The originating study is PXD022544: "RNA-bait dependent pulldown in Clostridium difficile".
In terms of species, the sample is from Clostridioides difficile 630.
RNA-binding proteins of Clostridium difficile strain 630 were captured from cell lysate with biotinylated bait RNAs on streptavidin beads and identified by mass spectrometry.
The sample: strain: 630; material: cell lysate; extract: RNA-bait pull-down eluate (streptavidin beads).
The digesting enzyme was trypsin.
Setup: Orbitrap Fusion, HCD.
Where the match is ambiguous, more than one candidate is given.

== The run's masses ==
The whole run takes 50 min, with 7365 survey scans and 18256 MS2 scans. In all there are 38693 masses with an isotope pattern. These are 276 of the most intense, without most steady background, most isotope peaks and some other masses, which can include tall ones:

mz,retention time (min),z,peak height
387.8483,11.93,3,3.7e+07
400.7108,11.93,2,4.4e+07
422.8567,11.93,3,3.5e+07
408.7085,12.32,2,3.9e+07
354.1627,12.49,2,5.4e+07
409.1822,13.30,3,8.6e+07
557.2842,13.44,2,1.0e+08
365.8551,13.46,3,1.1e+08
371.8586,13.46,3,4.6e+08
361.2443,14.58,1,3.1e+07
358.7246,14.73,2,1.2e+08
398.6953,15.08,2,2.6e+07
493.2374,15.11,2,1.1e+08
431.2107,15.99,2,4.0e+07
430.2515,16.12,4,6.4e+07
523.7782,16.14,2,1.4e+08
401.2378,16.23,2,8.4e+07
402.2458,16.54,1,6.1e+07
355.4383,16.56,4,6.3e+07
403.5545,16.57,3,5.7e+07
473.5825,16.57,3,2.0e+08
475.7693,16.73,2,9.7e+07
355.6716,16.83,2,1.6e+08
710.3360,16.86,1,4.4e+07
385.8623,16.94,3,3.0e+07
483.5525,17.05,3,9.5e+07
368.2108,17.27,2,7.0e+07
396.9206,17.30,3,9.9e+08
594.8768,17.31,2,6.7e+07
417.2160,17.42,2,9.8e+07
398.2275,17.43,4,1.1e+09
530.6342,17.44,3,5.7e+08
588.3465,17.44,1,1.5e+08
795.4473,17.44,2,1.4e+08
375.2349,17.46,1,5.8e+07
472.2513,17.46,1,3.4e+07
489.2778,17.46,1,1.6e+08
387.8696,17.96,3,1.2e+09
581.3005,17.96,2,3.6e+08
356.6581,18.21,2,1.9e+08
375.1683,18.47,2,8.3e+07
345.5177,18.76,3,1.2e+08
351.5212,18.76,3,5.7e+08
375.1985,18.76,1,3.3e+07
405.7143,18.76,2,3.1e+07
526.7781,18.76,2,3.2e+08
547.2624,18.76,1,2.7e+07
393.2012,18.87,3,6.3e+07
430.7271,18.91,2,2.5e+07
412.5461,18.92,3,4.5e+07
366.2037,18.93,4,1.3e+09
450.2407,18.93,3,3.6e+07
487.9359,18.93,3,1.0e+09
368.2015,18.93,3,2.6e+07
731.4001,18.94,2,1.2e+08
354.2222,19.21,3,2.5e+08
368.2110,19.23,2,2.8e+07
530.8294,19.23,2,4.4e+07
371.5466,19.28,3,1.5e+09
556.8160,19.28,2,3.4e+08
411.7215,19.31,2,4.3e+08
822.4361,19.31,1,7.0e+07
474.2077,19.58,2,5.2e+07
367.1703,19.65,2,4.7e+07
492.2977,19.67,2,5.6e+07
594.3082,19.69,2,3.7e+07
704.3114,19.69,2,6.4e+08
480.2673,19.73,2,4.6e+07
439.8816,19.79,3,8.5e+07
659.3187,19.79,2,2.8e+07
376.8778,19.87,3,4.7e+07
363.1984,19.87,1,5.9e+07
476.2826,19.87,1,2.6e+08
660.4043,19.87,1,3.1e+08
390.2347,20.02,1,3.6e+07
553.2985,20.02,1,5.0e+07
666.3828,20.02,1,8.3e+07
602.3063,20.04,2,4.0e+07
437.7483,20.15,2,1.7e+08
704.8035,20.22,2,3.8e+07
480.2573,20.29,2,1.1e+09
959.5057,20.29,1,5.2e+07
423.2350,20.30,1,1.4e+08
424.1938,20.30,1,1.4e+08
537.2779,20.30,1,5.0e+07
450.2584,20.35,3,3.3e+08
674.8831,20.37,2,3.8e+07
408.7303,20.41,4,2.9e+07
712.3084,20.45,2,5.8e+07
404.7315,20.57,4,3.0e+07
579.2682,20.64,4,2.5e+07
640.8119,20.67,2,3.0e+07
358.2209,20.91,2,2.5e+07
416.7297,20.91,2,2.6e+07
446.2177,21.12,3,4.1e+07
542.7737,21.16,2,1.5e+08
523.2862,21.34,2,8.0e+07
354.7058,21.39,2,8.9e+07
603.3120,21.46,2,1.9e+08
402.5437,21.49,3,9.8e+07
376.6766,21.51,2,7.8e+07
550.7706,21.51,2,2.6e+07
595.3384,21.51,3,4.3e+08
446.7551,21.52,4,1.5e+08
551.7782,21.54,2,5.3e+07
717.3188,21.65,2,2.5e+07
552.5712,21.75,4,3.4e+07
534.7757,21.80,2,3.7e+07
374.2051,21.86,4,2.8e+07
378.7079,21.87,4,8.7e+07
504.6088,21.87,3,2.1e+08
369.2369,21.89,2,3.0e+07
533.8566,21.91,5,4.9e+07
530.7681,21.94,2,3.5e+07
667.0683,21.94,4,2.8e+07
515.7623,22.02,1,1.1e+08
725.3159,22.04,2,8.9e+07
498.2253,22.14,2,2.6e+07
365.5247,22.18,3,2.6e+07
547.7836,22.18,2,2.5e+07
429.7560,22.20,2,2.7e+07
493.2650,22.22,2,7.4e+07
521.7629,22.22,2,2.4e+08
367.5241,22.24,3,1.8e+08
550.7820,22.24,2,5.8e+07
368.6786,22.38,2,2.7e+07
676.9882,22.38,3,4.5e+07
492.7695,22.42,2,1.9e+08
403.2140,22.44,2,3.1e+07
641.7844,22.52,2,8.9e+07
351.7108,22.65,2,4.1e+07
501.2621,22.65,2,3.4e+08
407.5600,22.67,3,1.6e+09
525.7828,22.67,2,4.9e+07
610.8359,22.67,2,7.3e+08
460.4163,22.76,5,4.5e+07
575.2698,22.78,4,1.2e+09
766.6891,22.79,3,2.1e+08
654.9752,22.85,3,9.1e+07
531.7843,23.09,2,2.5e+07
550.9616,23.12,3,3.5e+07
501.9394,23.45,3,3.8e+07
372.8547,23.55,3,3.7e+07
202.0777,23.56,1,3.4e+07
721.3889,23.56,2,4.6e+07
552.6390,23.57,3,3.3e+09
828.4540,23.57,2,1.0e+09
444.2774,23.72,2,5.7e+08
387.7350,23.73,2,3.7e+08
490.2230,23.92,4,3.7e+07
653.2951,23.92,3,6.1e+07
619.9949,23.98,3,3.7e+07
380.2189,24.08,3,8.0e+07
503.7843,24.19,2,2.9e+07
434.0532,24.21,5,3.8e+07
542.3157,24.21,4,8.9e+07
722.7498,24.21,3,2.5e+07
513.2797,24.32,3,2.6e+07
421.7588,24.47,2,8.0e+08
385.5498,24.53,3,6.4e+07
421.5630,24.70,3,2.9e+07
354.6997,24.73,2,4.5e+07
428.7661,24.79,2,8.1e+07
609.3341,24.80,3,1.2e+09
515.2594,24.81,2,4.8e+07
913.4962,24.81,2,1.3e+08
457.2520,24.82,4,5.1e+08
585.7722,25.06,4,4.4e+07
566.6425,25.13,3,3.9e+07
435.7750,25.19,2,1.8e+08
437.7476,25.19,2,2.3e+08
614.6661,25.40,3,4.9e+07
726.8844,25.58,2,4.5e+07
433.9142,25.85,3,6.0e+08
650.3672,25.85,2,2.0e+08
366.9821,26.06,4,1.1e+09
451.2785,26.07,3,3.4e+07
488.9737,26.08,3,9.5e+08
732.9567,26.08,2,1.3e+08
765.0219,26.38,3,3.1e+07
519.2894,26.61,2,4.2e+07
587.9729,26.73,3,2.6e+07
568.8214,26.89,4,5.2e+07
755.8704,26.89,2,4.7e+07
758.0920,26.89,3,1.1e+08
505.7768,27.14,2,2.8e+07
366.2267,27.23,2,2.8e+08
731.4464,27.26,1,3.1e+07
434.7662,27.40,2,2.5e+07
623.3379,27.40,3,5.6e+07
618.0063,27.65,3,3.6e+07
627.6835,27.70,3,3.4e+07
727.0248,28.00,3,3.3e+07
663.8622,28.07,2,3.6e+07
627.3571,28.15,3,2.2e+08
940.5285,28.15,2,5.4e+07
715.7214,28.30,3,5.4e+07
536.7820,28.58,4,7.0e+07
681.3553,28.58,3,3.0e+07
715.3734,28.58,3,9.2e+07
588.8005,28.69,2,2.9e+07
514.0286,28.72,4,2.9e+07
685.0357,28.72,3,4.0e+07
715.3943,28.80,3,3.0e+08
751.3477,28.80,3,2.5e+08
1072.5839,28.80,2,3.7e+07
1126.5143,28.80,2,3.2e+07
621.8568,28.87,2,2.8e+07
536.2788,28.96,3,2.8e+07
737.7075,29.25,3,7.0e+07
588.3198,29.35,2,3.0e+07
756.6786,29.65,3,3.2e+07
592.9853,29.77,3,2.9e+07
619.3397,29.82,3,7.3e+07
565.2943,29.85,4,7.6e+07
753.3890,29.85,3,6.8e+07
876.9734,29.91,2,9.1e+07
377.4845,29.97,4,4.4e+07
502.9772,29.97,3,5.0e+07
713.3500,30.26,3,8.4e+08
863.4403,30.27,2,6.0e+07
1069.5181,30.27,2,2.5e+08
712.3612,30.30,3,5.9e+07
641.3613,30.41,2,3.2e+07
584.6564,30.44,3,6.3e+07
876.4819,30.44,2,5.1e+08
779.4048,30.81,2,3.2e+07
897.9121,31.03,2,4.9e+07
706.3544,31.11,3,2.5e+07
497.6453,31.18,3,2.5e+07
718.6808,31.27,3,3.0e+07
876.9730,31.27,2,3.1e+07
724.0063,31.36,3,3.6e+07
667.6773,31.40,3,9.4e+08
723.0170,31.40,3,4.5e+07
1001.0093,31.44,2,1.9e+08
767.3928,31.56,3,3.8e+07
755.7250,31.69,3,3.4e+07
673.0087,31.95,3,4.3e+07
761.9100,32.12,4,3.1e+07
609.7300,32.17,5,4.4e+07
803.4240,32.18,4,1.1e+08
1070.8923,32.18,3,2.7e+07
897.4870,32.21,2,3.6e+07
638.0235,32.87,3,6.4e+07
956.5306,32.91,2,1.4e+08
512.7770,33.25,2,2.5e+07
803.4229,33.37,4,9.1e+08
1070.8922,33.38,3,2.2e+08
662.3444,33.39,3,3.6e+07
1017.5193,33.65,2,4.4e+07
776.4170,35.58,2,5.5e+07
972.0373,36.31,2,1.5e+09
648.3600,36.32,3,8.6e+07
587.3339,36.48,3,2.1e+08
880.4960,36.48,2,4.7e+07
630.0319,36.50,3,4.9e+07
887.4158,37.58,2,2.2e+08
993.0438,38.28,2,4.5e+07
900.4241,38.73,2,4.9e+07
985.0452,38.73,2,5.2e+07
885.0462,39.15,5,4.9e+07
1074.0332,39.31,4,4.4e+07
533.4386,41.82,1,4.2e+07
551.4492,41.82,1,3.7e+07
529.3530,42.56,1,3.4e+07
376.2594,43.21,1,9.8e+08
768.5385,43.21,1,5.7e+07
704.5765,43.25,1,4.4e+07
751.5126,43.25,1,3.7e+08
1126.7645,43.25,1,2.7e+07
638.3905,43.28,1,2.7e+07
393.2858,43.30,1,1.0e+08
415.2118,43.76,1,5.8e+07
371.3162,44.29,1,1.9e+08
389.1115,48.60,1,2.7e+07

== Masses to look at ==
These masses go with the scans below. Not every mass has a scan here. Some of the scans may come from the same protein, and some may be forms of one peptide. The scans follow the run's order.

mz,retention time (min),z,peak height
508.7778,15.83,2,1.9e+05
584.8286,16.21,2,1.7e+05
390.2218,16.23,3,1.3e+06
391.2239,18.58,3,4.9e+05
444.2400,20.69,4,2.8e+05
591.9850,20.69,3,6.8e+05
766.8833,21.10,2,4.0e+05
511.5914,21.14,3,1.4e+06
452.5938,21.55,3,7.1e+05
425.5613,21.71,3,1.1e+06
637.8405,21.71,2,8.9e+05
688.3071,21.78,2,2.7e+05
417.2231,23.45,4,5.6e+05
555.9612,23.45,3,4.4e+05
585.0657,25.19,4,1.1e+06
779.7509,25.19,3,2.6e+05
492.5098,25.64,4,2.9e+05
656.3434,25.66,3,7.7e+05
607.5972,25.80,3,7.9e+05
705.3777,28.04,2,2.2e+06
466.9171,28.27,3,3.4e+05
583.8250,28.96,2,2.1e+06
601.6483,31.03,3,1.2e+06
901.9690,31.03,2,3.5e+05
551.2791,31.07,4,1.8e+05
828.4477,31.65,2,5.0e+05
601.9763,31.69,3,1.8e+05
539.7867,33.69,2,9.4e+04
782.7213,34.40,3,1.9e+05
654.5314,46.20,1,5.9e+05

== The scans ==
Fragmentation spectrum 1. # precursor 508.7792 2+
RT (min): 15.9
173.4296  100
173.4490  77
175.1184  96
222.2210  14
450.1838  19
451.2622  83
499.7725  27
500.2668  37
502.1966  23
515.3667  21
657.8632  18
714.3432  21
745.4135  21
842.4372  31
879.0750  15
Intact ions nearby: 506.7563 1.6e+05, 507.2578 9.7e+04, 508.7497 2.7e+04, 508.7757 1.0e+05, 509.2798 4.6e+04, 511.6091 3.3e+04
Assigned peaks: y1 at 175.12 | y7^2 at 451.26 | precursor-H2O^2 at 499.77 | precursor-NH3^2 at 500.27 | b4 at 502.20 | y4 at 515.37 | b6 at 714.34 | y6 at 745.41 | b7 at 842.44
Assignment: DRDDVIKR
Certainty: fairly confident
From: UvrABC system protein B (uvrB, Q180R0)

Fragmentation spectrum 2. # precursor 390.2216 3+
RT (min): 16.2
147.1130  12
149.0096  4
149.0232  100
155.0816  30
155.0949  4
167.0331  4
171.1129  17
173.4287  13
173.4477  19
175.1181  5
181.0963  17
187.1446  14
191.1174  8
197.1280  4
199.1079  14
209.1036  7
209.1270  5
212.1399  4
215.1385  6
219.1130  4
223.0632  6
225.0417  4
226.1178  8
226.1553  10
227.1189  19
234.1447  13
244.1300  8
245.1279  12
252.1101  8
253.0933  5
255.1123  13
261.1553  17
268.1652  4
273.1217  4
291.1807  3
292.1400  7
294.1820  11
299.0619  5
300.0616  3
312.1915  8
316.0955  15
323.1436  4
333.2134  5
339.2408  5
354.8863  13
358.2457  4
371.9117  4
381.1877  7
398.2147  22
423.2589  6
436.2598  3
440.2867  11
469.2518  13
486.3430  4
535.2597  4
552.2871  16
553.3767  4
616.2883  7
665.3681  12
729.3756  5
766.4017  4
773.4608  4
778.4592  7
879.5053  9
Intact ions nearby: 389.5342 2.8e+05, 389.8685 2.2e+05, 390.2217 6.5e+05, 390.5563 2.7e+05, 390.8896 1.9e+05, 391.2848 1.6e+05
Assigned peaks: y1 at 147.11 | b2-NH3 at 209.13 | b2 at 226.16 | y2-NH3 at 244.13 | y2 at 261.16 | y3-NH3 at 381.19 | y3 at 398.21 | b4-NH3 at 423.26 | b4 at 440.29 | y4 at 469.25 | y5-CH4SO at 552.29 | b5 at 553.38 | y5 at 616.29 | y6 at 729.38 | y7-CH4SO at 778.46 | y8-CH4SO at 879.51
Assignment: KPTLIM[Oxidation]AHNK
Certainty: confident
From: UvrABC system protein B (uvrB, Q180R0)

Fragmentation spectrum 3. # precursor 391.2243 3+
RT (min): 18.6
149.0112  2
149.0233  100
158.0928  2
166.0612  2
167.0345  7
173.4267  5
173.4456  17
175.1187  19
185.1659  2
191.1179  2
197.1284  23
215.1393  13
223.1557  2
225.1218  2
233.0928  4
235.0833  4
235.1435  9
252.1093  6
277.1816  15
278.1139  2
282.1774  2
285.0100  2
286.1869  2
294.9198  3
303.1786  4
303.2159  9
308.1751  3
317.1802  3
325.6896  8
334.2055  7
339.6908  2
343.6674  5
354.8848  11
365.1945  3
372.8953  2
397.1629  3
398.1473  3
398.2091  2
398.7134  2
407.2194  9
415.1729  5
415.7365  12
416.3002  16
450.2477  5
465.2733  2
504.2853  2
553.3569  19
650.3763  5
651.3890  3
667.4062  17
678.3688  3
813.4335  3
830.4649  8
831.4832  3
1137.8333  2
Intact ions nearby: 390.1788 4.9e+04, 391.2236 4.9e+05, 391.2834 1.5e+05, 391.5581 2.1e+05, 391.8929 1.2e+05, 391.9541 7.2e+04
Assigned peaks: y1-NH3 at 158.09 | y1 at 175.12 | a2 at 215.14 | b2-H2O at 225.12 | y4^2 at 277.18 | y2-NH3 at 286.19 | y2 at 303.22 | y5-NH3^2 at 325.69 | y5^2 at 334.21 | NHI internal at 365.19 | y6-NH3^2 at 407.22 | YNH internal at 415.17 | y6^2 at 415.74 | y3 at 416.30 | y7^2 at 465.27 | y4 at 553.36 | y5-NH3 at 650.38 | y5 at 667.41 | y6-NH3 at 813.43 | y6 at 830.46
Assignment: EIVYNHIKR
Certainty: confident
From: Sulfatase (CD630_02120, Q18CV3)

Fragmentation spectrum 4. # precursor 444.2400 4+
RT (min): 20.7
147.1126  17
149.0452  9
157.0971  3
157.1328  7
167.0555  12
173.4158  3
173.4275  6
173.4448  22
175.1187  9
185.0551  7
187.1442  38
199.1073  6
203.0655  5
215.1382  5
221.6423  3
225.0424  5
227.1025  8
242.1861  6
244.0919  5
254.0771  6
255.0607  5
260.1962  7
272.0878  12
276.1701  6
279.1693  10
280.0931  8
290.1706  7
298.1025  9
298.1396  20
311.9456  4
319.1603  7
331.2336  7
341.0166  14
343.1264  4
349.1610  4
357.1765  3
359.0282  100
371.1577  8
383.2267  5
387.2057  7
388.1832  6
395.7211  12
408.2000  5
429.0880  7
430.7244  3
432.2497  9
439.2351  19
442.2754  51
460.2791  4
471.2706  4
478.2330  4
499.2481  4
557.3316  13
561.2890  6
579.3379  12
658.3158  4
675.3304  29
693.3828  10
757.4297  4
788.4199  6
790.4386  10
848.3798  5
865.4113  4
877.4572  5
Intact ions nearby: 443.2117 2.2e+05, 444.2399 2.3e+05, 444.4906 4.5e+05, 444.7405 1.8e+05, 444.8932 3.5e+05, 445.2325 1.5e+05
Assigned peaks: y1 at 147.11 | b2 at 242.19 | y2 at 260.20 | y5^2 at 279.17 | y3 at 331.23 | y4 at 460.28 | y5 at 557.33
Assignment: IKSDFKPTGDQPEAIK
Certainty: fairly confident
From: UvrABC system protein B (uvrB, Q180R0)

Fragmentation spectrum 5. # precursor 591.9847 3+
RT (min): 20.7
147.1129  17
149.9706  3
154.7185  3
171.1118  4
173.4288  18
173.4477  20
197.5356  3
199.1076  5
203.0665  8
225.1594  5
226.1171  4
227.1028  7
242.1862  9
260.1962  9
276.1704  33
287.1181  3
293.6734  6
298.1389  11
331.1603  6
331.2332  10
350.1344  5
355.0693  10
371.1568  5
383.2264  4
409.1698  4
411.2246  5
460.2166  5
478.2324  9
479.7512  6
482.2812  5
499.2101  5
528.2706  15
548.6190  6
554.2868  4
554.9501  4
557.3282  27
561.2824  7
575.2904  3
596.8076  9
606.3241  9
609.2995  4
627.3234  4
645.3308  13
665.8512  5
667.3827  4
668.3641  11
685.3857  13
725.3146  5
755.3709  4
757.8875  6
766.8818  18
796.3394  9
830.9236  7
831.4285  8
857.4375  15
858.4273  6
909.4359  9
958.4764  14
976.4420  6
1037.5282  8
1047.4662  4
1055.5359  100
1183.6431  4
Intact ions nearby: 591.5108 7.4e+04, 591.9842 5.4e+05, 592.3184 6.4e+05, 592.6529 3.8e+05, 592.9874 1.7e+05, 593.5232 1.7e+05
The same neutral mass as scan 4, in a different charge state and at about the same time. Recurring here: scan 4's b2, y1, y2, y3 and y5.
Assigned peaks: y1 at 147.11 | PT-CO internal at 171.11 | PT internal at 199.11 | SD internal at 203.07 | b2-NH3 at 225.16 | QP internal at 226.12 | PE internal at 227.10 | b2 at 242.19 | y2 at 260.20 | FK internal at 276.17 | PEA internal at 298.14 | KSD internal at 331.16 | y3 at 331.23 | SDF internal at 350.13 | PTGD internal at 371.16 | PEAI internal at 411.22 | KSDF internal at 478.23 | y9^2 at 479.75 | PTGDQ internal at 499.21 | y10^2 at 528.27 | y15^3 at 554.29 | y5 at 557.33 | y12^2 at 665.85 | y6-H2O at 667.38 | y6-NH3 at 668.36 | y6 at 685.39 | y14^2 at 766.88 | y15^2 at 830.92 | y15^2+i at 831.43 | y8 at 857.44 | y9 at 958.48 | y10-H2O at 1037.53 | y10 at 1055.54 | y11 at 1183.64
Assignment: IKSDFKPTGDQPEAIK
Certainty: confident
From: UvrABC system protein B (uvrB, Q180R0)

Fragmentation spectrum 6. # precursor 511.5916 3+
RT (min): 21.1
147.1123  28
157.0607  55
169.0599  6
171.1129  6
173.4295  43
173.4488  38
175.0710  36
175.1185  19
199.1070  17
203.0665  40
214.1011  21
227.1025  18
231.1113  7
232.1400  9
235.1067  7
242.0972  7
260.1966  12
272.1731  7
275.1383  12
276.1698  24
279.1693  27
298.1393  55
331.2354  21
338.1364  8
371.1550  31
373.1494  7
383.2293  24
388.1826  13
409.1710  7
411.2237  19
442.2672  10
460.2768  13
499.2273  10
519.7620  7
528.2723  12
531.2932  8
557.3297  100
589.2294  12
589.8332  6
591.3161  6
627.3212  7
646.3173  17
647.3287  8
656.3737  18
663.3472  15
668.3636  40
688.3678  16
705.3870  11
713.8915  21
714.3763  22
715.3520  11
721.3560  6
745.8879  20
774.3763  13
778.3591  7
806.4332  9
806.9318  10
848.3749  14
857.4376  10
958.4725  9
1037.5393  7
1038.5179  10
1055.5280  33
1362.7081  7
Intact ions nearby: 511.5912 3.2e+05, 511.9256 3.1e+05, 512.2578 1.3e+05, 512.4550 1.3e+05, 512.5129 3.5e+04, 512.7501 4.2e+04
Against scan 4, the neutral mass is about 241.18 Da lighter. Shared peaks include that scan's y1, y2, y3, y4, y5 and y5^2.
Assigned peaks: y1 at 147.11 | a2 at 175.07 | b2 at 203.07 | y2 at 260.20 | y5^2 at 279.17 | PEA internal at 298.14 | y3 at 331.24 | PTGD internal at 371.16 | PEAI internal at 411.22 | y4-H2O at 442.27 | y4 at 460.28 | y10-NH3^2 at 519.76 | y10^2 at 528.27 | y5 at 557.33 | y6-NH3 at 668.36 | b7-H2O at 715.35 | b8 at 848.37 | y8 at 857.44 | y9 at 958.47 | y10-H2O at 1037.54 | y10-NH3 at 1038.52 | y10 at 1055.53
Assignment: SDFKPTGDQPEAIK
Certainty: confident
From: UvrABC system protein B (uvrB, Q180R0)

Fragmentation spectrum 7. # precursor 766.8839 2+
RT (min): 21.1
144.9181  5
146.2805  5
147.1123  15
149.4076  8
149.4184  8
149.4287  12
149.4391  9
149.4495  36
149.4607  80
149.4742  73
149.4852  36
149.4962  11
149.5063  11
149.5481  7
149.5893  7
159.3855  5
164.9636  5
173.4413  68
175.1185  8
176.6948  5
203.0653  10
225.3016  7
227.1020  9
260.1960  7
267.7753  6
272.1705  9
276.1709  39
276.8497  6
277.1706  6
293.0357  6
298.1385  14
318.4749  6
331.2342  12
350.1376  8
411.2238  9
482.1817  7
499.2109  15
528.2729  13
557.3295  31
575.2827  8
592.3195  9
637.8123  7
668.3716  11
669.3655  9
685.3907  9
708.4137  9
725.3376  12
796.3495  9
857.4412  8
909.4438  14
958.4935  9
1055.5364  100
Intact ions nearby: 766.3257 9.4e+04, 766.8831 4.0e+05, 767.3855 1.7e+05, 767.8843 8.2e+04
Same neutral mass as scan 6, at another charge and at about the same time. The peaks in common include scan 6's y1, y2, y3, y5, y8, y9, y10 and y10^2.
Assigned peaks: y1 at 147.11 | b2 at 203.07 | y2 at 260.20 | PEA internal at 298.14 | y3 at 331.23 | b3 at 350.14 | PEAI internal at 411.22 | y10^2 at 528.27 | y5 at 557.33 | b5 at 575.28 | y11^2 at 592.32 | y6-NH3 at 668.37 | y6 at 685.39 | y8 at 857.44 | y9 at 958.49 | y10 at 1055.54
Assignment: SDFKPTGDQPEAIK
Certainty: confident
From: UvrABC system protein B (uvrB, Q180R0)

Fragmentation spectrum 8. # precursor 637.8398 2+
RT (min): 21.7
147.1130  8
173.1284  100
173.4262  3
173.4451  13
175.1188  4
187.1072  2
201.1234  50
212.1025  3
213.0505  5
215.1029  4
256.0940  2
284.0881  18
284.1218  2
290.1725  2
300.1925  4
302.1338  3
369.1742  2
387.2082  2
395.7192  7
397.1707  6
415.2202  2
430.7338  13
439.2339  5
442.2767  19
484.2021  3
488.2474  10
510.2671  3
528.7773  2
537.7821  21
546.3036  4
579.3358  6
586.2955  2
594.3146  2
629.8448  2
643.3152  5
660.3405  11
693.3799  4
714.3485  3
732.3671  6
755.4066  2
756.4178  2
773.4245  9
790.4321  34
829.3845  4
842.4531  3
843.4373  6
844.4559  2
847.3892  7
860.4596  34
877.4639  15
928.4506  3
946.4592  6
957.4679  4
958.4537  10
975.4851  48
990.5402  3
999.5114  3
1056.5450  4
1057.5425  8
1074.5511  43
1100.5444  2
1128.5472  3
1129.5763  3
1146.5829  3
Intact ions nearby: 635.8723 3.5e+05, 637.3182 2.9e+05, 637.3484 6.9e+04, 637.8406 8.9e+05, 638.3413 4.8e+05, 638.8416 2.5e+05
Assigned peaks: y1 at 147.11 | a2 at 173.13 | VD-CO internal at 187.11 | b2 at 201.12 | VD internal at 215.10 | VDS-H2O internal at 284.12 | b3 at 300.19 | VDS internal at 302.13 | b4 at 415.22 | y7^2 at 430.73 | y8^2 at 488.25 | y9-H2O^2 at 528.78 | y9^2 at 537.78 | y4 at 546.30 | y10^2 at 594.31 | y5-NH3 at 643.32 | y5 at 660.34 | y6-H2O at 755.41 | y6 at 773.42 | y7-H2O at 842.45 | y7-NH3 at 843.44 | y7 at 860.46 | y8-H2O at 957.47 | y8-NH3 at 958.45 | y8 at 975.49 | b9 at 999.51 | y9-H2O at 1056.55 | y9-NH3 at 1057.54 | y9 at 1074.55 | b10 at 1128.55
Assignment: SIVDSINRNEK
Certainty: confident
From: UvrABC system protein B (uvrB, Q180R0)

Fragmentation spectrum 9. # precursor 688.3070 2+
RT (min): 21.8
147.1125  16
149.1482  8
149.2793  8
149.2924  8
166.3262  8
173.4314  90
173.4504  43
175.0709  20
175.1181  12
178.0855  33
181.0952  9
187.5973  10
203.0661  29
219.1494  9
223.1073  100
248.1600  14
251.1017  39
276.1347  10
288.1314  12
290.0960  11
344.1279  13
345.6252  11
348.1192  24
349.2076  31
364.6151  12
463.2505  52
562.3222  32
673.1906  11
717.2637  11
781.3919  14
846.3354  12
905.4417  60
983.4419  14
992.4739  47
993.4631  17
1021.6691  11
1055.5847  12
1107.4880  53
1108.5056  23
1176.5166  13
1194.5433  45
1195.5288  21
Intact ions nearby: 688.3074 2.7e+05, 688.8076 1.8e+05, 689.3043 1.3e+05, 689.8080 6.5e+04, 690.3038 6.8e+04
Assigned peaks: no ion series assigned
Assignment: unknown

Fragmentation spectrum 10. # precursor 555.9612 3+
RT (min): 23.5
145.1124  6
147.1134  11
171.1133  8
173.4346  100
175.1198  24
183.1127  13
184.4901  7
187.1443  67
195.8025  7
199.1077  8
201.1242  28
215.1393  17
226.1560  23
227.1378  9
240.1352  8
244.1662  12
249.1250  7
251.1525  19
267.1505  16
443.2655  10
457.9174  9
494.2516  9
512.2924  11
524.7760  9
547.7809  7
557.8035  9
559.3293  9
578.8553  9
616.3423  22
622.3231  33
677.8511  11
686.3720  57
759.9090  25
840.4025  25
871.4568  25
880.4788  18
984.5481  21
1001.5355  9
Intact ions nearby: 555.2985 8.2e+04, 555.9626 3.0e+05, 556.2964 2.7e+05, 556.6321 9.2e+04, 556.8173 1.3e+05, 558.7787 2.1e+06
Assigned peaks: y1 at 175.12 | a2 at 267.15 | y7^2 at 443.27 | y11^3 at 457.92 | y9^2 at 557.80 | y5 at 616.34 | y10^2 at 622.32 | y11-NH3^2 at 677.85 | y11^2 at 686.37 | y12^2 at 759.91
Assignment: FFKENDRLLEAQR
Certainty: confident
From: UvrABC system protein B (uvrB, Q180R0)

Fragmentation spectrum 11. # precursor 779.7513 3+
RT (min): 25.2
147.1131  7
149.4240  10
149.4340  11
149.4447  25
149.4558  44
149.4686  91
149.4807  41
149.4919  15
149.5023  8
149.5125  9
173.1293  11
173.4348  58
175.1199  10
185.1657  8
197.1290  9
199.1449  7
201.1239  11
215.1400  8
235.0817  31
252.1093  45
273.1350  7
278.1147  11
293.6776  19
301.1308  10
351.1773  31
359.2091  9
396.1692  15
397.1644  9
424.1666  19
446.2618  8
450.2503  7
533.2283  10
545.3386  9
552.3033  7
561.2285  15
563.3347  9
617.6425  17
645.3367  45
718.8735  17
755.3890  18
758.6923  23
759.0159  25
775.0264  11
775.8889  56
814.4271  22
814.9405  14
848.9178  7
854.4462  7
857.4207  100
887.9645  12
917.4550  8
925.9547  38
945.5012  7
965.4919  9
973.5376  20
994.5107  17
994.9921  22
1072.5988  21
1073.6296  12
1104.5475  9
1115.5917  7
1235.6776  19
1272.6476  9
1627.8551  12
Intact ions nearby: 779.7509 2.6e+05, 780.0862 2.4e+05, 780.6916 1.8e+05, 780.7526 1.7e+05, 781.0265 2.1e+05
Assigned peaks: y1 at 147.11 | b2-NH3 at 235.08 | b2 at 252.11 | b3 at 351.18 | b4 at 450.25 | y4 at 545.34 | b5 at 563.33 | y14^2 at 814.43 | y15^2 at 887.96 | y8 at 973.54 | y9 at 1072.60 | y10 at 1235.68 | y14 at 1627.86
Assignment: NHVVIFPASHYVTTPERIEK
Certainty: confident
From: UvrABC system protein B (uvrB, Q180R0)

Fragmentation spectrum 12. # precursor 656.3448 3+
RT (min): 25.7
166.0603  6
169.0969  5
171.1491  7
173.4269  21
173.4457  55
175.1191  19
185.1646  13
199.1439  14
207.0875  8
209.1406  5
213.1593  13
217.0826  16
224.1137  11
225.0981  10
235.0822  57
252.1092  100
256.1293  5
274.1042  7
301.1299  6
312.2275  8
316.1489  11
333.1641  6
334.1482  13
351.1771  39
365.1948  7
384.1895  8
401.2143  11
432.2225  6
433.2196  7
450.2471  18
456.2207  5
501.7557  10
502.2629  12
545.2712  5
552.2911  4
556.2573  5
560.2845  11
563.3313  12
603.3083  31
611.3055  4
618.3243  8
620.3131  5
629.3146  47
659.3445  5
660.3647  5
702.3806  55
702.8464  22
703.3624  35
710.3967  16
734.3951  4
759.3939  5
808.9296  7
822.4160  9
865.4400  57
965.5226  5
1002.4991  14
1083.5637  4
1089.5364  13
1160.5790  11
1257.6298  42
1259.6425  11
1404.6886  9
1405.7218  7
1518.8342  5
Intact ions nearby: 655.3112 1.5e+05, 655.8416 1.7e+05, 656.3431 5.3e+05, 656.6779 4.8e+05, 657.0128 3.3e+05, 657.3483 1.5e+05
Relative to scan 11, this peptide measures about 370.22 Da lighter. Shared peaks include scan 11's b2, b3, b4 and b5. Moved by the same mass: that scan's y4 to 175.12 (y1 here), y8 to 603.31 (y5 here), y9 to 702.38 (y6 here), y10 to 865.44 (y7 here), y14 to 1257.63 (y11 here).
Assigned peaks: PA internal at 169.10 | VV-CO internal at 171.15 | y1 at 175.12 | VI-CO internal at 185.16 | VV internal at 199.14 | SH-H2O internal at 207.09 | VI internal at 213.16 | a2 at 224.11 | SH internal at 225.10 | b2-NH3 at 235.08 | b2 at 252.11 | PAS internal at 256.13 | HY internal at 301.13 | VVI internal at 312.23 | b3-H2O at 333.16 | b3-NH3 at 334.15 | b3 at 351.18 | y3-NH3 at 384.19 | y3 at 401.21 | y7^2 at 433.22 | b4 at 450.25 | y8^2 at 501.76 | y4 at 502.26 | y9^2 at 545.27 | b5 at 563.33 | y5 at 603.31 | y11-H2O^2 at 620.31 | y11^2 at 629.31 | y6 at 702.38 | y12^2 at 702.85 | b6 at 710.40 | y13^2 at 759.39 | y14^2 at 808.93 | y7 at 865.44 | b9 at 965.52 | y8 at 1002.50 | y9 at 1089.54 | y10 at 1160.58 | y11 at 1257.63 | y12 at 1404.69
Assignment: NHVVIFPASHYVTTPER
Certainty: confident
From: UvrABC system protein B (uvrB, Q180R0)

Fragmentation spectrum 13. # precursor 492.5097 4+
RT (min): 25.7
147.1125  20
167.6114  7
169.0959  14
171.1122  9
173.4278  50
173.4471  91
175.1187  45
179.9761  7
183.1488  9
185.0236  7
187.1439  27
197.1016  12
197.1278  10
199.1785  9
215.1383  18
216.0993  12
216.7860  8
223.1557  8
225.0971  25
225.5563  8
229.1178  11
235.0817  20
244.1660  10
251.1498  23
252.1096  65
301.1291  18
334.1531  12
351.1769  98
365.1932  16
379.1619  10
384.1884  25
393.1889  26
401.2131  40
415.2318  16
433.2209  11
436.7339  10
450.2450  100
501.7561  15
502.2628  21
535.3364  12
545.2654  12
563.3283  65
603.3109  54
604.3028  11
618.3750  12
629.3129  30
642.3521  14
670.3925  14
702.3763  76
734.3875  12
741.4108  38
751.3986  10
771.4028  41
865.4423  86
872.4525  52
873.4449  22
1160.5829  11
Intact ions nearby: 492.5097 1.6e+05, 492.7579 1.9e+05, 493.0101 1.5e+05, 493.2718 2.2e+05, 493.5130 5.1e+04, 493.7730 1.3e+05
Same neutral mass as scan 12, at another charge and at about the same time. The peaks in common include that scan's y5, y6, y7, y7^2, y8^2, y9^2, y10 and y11^2.
Assigned peaks: PA internal at 169.10 | y1 at 175.12 | SH-CO internal at 197.10 | SH internal at 225.10 | b2-NH3 at 235.08 | b2 at 252.11 | HY internal at 301.13 | b3-NH3 at 334.15 | b3 at 351.18 | y3-NH3 at 384.19 | PASH internal at 393.19 | y3 at 401.21 | y7^2 at 433.22 | b4 at 450.25 | y8^2 at 501.76 | y4 at 502.26 | a5 at 535.34 | y9^2 at 545.27 | b5 at 563.33 | y5 at 603.31 | y11^2 at 629.31 | y6 at 702.38 | y7 at 865.44 | y10 at 1160.58
Assignment: NHVVIFPASHYVTTPER
Certainty: confident
From: UvrABC system protein B (uvrB, Q180R0)

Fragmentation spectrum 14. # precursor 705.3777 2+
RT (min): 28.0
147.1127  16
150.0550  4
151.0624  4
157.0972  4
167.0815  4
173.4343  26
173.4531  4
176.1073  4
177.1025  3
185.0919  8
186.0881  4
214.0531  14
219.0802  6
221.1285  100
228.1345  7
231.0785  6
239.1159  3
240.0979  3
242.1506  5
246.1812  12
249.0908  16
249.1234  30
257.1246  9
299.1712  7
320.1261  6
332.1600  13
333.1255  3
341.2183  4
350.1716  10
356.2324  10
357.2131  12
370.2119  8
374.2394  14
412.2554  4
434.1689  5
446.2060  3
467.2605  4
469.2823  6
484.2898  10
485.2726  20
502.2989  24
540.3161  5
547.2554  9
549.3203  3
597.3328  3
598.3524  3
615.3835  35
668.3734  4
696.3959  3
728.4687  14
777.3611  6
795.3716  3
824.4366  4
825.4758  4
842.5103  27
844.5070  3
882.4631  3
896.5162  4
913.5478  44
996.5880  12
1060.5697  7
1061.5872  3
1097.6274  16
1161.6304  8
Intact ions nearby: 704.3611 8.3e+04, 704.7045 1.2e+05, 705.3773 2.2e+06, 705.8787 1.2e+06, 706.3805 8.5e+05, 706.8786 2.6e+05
Assigned peaks: y1 at 147.11 | AN internal at 186.09 | M[Oxidation]A internal at 219.08 | a2 at 221.13 | NI internal at 228.13 | TM[Oxidation]-H2O internal at 231.08 | IQ internal at 242.15 | y2 at 246.18 | TM[Oxidation] internal at 249.09 | b2 at 249.12 | QQ internal at 257.12 | ANI internal at 299.17 | TM[Oxidation]A internal at 320.13 | b3-H2O at 332.16 | M[Oxidation]AN internal at 333.13 | NII internal at 341.22 | b3 at 350.17 | y3-H2O at 356.23 | y3-NH3 at 357.21 | IQQ internal at 370.21 | y3 at 374.24 | ANII internal at 412.26 | TM[Oxidation]AN internal at 434.17 | M[Oxidation]ANI internal at 446.21 | y4-H2O at 484.29 | y4-NH3 at 485.27 | y4 at 502.30 | y5-NH3 at 598.35 | y5 at 615.38 | y6 at 728.47 | b7-H2O at 777.36 | b7 at 795.37 | y7-NH3 at 825.48 | y7 at 842.51 | y8-NH3 at 896.52 | y8 at 913.55 | y9-CH4SO at 996.59 | y10-CH4SO at 1097.63 | y10 at 1161.63
Assignment: TFTM[Oxidation]ANIIQQVK
Certainty: confident
From: UvrABC system protein B (uvrB, Q180R0)

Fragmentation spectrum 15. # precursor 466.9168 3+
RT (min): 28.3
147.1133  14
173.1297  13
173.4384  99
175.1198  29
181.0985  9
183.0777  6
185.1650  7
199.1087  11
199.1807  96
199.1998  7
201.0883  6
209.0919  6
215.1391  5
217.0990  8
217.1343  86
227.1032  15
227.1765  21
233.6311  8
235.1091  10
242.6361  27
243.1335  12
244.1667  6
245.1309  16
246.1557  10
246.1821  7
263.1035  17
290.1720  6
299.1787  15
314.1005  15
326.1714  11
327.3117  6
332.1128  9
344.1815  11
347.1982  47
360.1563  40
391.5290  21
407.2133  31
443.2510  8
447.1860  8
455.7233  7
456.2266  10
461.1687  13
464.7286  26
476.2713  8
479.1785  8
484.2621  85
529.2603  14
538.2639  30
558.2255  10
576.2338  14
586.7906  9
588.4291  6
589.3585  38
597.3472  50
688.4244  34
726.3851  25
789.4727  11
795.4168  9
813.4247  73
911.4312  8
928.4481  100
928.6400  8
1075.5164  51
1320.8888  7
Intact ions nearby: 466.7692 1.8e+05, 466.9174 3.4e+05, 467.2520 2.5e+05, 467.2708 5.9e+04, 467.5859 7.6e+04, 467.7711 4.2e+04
Assigned peaks: y1 at 175.12 | a2 at 199.18 | EI-CO internal at 215.14 | PF-CO internal at 217.13 | b2 at 227.18 | y4-H2O^2 at 233.63 | FD-CO internal at 235.11 | y4^2 at 242.64 | EI internal at 243.13 | PF internal at 245.13 | y2 at 246.16 | FD internal at 263.10 | y5-H2O^2 at 290.17 | y5^2 at 299.18 | y3 at 347.20 | PFD internal at 360.16 | y10^3 at 391.53 | y7^2 at 407.21 | PFDS internal at 447.19 | y8-H2O^2 at 455.72 | y8^2 at 464.73 | FDSE internal at 479.18 | y4 at 484.26 | y9-H2O^2 at 529.26 | y9^2 at 538.26 | PFDSE internal at 576.23 | y10^2 at 586.79 | y5 at 597.35 | y6 at 726.39 | y7-H2O at 795.42 | y7 at 813.42 | y8-NH3 at 911.43 | y8 at 928.45 | y9 at 1075.52
Assignment: LLPFDSEIHTAR
Certainty: confident
From: Sulfatase (CD630_02120, Q18CV3)

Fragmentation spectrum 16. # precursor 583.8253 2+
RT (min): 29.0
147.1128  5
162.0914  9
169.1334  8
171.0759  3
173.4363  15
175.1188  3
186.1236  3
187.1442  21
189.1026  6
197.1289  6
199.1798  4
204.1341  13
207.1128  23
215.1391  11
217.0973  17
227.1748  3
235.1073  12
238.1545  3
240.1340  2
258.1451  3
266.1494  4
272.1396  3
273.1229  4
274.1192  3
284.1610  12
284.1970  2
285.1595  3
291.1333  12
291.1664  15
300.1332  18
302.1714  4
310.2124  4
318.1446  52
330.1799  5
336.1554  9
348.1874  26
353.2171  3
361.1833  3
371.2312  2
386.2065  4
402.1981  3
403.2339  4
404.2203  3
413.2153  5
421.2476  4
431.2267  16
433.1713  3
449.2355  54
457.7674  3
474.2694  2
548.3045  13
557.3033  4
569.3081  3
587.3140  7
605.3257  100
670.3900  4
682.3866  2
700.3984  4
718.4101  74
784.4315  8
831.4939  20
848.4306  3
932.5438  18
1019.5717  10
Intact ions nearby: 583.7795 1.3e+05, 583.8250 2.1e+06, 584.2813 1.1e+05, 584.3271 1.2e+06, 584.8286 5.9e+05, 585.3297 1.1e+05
Assigned peaks: y1 at 147.11 | y2-H2O at 186.12 | TL-CO internal at 187.14 | TL-H2O internal at 197.13 | LL-CO internal at 199.18 | y2 at 204.13 | a2 at 207.11 | TL internal at 215.14 | b2-H2O at 217.10 | LL internal at 227.17 | b2 at 235.11 | GVT-H2O internal at 240.13 | GVT internal at 258.15 | STL-H2O internal at 284.16 | LLG internal at 284.20 | y3 at 291.17 | STL internal at 302.17 | b3-H2O at 318.14 | y4-H2O at 330.18 | b3 at 336.16 | y4 at 348.19 | LGVT internal at 371.23 | a4 at 421.25 | b4-H2O at 431.23 | b4 at 449.24 | y10-H2O^2 at 457.77 | y6 at 548.30 | y7-H2O at 587.31 | y7 at 605.33 | b7-H2O at 700.40 | b7 at 718.41 | y9 at 831.49 | y10 at 932.54 | y11 at 1019.57
Assignment: FSTLLGVTGSGK
Certainty: confident
From: UvrABC system protein B (uvrB, Q180R0)

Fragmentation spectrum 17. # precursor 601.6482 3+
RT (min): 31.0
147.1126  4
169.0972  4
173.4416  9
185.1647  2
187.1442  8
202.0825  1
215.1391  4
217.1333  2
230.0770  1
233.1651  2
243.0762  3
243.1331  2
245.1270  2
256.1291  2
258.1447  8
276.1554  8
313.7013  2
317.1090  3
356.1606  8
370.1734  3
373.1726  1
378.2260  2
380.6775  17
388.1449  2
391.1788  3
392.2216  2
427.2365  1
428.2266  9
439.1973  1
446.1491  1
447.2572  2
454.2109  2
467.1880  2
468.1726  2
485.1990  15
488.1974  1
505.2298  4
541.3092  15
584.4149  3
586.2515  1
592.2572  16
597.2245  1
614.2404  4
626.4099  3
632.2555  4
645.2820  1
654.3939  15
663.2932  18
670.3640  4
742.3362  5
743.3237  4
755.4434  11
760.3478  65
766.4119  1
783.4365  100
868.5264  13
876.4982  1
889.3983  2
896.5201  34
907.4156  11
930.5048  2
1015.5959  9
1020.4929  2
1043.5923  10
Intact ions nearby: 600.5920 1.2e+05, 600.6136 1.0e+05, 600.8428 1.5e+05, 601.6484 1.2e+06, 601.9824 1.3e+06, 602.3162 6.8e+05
Assigned peaks: y1 at 147.11 | PA internal at 169.10 | SN internal at 202.08 | LE-CO internal at 215.14 | FP-CO internal at 217.13 | ND internal at 230.08 | LE internal at 243.13 | FP internal at 245.13 | PAS internal at 256.13 | y2-H2O at 258.14 | y2 at 276.16 | SND internal at 317.11 | PASN internal at 370.17 | y3-H2O at 373.17 | y7^2 at 380.68 | ASND internal at 388.14 | y3 at 391.18 | b7^2 at 392.22 | b4 at 428.23 | SNDE internal at 446.15 | y8^2 at 454.21 | PASND internal at 485.20 | y4-NH3 at 488.20 | y4 at 505.23 | b5 at 541.31 | y5 at 592.26 | PASNDE internal at 614.24 | y6-H2O at 645.28 | b6 at 654.39 | y6 at 663.29 | y7-H2O at 742.34 | y7-NH3 at 743.32 | a7 at 755.44 | y7 at 760.35 | b7-NH3 at 766.41 | b7 at 783.44 | a8 at 868.53 | y8-H2O at 889.40 | b8 at 896.52 | y8 at 907.42 | a9 at 1015.60 | y9 at 1020.49 | b9 at 1043.59
Assignment: VRGDILEIFPASNDEK
Certainty: confident
From: UvrABC system protein B (uvrB, Q180R0)

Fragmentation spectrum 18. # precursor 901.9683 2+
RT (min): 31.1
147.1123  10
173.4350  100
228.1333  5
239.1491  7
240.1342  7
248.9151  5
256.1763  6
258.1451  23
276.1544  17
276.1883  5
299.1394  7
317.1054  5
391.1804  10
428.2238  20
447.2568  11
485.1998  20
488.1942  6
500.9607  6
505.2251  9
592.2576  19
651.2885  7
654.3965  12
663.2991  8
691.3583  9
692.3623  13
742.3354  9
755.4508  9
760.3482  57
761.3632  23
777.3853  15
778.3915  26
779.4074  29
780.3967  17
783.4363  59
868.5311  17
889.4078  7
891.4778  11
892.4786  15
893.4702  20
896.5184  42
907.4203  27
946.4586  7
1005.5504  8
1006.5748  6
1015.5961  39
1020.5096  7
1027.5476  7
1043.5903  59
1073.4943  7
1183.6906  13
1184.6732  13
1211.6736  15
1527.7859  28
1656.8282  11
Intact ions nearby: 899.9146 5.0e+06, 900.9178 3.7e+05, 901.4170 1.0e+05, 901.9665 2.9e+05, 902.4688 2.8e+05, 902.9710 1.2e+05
The same neutral mass as scan 17, at another charge and at about the same time. Recurring here: scan 17's y2, y3, y4, y5, y6, y7, y8 and y9.
Assigned peaks: y1 at 147.11 | b2-NH3 at 239.15 | b2 at 256.18 | y2-H2O at 258.15 | y2 at 276.15 | y3 at 391.18 | b4 at 428.22 | PASND internal at 485.20 | y4-NH3 at 488.19 | y4 at 505.23 | y5 at 592.26 | b6 at 654.40 | y6 at 663.30 | y7-H2O at 742.34 | y7 at 760.35 | b7 at 783.44 | a8 at 868.53 | y8-H2O at 889.41 | precursor-NH3^2 at 893.47 | b8 at 896.52 | y8 at 907.42 | a9 at 1015.60 | y9 at 1020.51 | b9 at 1043.59 | a11 at 1183.69 | b11 at 1211.67 | b14 at 1527.79 | b15 at 1656.83
Assignment: VRGDILEIFPASNDEK
Certainty: confident
From: UvrABC system protein B (uvrB, Q180R0)

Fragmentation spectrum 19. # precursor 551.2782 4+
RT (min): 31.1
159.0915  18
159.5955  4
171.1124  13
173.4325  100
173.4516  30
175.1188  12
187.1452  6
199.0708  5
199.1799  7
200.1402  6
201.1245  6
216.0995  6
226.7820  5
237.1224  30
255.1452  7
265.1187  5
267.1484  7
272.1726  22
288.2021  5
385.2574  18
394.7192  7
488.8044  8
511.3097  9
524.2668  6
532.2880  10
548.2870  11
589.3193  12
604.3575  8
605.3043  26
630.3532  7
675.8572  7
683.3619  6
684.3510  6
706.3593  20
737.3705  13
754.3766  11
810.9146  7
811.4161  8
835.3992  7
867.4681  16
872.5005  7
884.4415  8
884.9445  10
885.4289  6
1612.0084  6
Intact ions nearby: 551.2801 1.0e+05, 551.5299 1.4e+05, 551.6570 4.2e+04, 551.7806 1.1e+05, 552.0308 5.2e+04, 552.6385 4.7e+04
Assigned peaks: b2 at 171.11 | y1 at 175.12 | y2 at 288.20 | y12^2 at 737.37 | y6 at 754.38 | y13^2 at 810.91 | y13^2+i at 811.42 | y7 at 867.47 | y14^2 at 884.44 | y14^2+i at 884.94
Assignment: AVTYFFGEEYKLAEEHIR
Certainty: fairly confident
From: Sulfatase (CD630_02120, Q18CV3)

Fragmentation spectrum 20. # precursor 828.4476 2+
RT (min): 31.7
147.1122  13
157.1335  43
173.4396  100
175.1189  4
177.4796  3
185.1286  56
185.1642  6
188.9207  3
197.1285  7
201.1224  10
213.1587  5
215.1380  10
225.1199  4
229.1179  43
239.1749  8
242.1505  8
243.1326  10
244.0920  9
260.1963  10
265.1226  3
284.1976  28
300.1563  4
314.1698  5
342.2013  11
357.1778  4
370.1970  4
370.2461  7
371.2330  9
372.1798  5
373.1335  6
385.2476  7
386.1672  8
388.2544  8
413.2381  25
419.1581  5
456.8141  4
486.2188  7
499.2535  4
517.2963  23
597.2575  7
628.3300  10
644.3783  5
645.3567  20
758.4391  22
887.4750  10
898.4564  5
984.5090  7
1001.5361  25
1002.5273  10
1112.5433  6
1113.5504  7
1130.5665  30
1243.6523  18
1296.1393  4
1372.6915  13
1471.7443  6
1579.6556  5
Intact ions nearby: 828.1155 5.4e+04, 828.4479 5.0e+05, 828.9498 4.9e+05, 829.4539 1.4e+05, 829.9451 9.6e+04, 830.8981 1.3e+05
Assigned peaks: y1 at 147.11 | a2 at 157.13 | b2 at 185.13 | IV-CO internal at 185.16 | VE-CO internal at 201.12 | IV internal at 213.16 | EI-CO internal at 215.14 | VE internal at 229.12 | LQ internal at 242.15 | EI internal at 243.13 | EN internal at 244.09 | y2 at 260.20 | b3 at 284.20 | IVE internal at 342.20 | IEN internal at 357.18 | y3-H2O at 370.25 | y3-NH3 at 371.23 | ENE internal at 373.13 | QEQ internal at 386.17 | y3 at 388.25 | b4 at 413.24 | EIEN internal at 486.22 | LQEQ internal at 499.25 | y4 at 517.30 | y5-NH3 at 628.33 | y5 at 645.36 | y6 at 758.44 | y7 at 887.48 | b8 at 898.46 | y8-NH3 at 984.51 | y8 at 1001.54 | y9-H2O at 1112.54 | y9-NH3 at 1113.55 | y9 at 1130.57 | y10 at 1243.65 | y11 at 1372.69 | y12 at 1471.74
Assignment: AIVEIENELQEQIK
Certainty: confident
From: UvrABC system protein B (uvrB, Q180R0)

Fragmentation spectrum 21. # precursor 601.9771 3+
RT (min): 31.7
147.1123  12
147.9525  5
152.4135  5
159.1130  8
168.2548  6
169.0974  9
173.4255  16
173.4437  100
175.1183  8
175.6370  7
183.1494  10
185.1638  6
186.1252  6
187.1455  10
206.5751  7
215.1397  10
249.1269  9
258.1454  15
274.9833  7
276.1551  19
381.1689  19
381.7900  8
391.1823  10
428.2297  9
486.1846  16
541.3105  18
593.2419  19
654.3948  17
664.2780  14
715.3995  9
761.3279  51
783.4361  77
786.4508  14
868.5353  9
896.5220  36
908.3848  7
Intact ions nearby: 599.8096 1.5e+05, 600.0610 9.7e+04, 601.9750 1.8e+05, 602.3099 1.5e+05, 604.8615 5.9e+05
Compared with scan 17, this peptide measures about 0.99 Da heavier. The peaks in common include scan 17's b4, b5, b6, b7, b8, y1, y2 and y3. Moved by the same mass, divided by the ion's charge: scan 17's y5 to 593.24, y6 to 664.28, y7 to 761.33, y7^2 to 381.17.
Assigned peaks: y1 at 147.11 | PA internal at 169.10 | y2-H2O at 258.15 | y2 at 276.16 | y7^2 at 381.17 | y3 at 391.18 | b4 at 428.23 | PASN[Deamidated]D internal at 486.18 | b5 at 541.31 | y5 at 593.24 | b6 at 654.39 | y6 at 664.28 | y7 at 761.33 | b7 at 783.44 | b8 at 896.52
Assignment: VRGDILEIFPASN[Deamidated]DEK
Certainty: confident
From: UvrABC system protein B (uvrB, Q180R0)

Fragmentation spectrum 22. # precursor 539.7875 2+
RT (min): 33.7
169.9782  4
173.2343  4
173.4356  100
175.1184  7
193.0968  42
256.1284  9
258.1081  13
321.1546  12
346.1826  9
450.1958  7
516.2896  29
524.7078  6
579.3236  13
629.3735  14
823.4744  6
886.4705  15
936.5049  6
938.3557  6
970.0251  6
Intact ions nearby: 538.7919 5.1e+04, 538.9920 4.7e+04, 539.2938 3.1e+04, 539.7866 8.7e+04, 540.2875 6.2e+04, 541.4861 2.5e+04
Assigned peaks: no ion series assigned
Assignment: unassigned

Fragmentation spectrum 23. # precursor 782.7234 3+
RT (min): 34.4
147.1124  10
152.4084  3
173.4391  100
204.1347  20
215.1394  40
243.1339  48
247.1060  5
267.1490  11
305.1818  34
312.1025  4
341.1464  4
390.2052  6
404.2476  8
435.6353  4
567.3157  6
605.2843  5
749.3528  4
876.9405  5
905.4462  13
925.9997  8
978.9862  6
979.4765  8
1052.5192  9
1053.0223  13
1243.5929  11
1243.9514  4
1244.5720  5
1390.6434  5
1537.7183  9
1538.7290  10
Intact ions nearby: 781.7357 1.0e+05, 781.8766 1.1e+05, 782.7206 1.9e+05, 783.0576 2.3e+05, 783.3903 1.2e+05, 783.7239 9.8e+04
Assigned peaks: y1 at 147.11 | y2 at 204.13 | a2 at 215.14 | b2 at 243.13 | y3 at 305.18 | b3 at 390.21 | y4 at 404.25 | y5 at 567.32 | y15^2 at 876.94 | y16^2 at 905.45 | y17^2 at 978.99 | y18^2 at 1052.52 | y18^2+i at 1053.02
Assignment: IEFFGDEVDRITEIDYVTGK
Certainty: fairly confident
From: UvrABC system protein B (uvrB, Q180R0)

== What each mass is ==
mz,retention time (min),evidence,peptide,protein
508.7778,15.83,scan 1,DRDDVIKR,uvrB
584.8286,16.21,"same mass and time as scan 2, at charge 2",KPTLIM[Oxidation]AHNK,uvrB
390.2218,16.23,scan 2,KPTLIM[Oxidation]AHNK,uvrB
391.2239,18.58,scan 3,EIVYNHIKR,Sulfatase (Q18CV3)
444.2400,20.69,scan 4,IKSDFKPTGDQPEAIK,uvrB
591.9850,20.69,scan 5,IKSDFKPTGDQPEAIK,uvrB
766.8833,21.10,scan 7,SDFKPTGDQPEAIK,uvrB
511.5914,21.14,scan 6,SDFKPTGDQPEAIK,uvrB
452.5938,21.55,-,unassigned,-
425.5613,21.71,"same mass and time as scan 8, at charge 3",SIVDSINRNEK,uvrB
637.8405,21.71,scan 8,SIVDSINRNEK,uvrB
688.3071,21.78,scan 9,unassigned,-
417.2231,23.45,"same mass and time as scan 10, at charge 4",FFKENDRLLEAQR,uvrB
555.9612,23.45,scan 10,FFKENDRLLEAQR,uvrB
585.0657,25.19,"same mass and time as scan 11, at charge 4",NHVVIFPASHYVTTPERIEK,uvrB
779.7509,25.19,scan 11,NHVVIFPASHYVTTPERIEK,uvrB
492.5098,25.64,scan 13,NHVVIFPASHYVTTPER,uvrB
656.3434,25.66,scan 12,NHVVIFPASHYVTTPER,uvrB
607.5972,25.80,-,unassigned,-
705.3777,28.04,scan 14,TFTM[Oxidation]ANIIQQVK,uvrB
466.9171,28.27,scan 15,LLPFDSEIHTAR,Sulfatase (Q18CV3)
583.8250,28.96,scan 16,FSTLLGVTGSGK,uvrB
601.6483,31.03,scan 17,VRGDILEIFPASNDEK,uvrB
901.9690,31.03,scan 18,VRGDILEIFPASNDEK,uvrB
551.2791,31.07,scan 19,AVTYFFGEEYKLAEEHIR,Sulfatase (Q18CV3)
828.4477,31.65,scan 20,AIVEIENELQEQIK,uvrB
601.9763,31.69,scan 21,VRGDILEIFPASN[Deamidated]DEK,uvrB
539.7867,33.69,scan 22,unassigned,-
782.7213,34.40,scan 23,IEFFGDEVDRITEIDYVTGK,uvrB
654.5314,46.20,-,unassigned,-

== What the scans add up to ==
- Scans 1, 2, 4, 5, 6, 7, 8, 10, 11, 12, 13, 14, 16, 17, 18, 20, 21 and 23: 13 peptides of UvrABC system protein B (uvrB, Q180R0). These scans cover residues 5-65, 166-173, 193-208, 212-231 and 237-283 of its 656 residues.
- Scans 3, 15 and 19: 3 peptides of Sulfatase (CD630_02120, Q18CV3). These scans cover residues 28-57 and 675-683 of its 687 residues.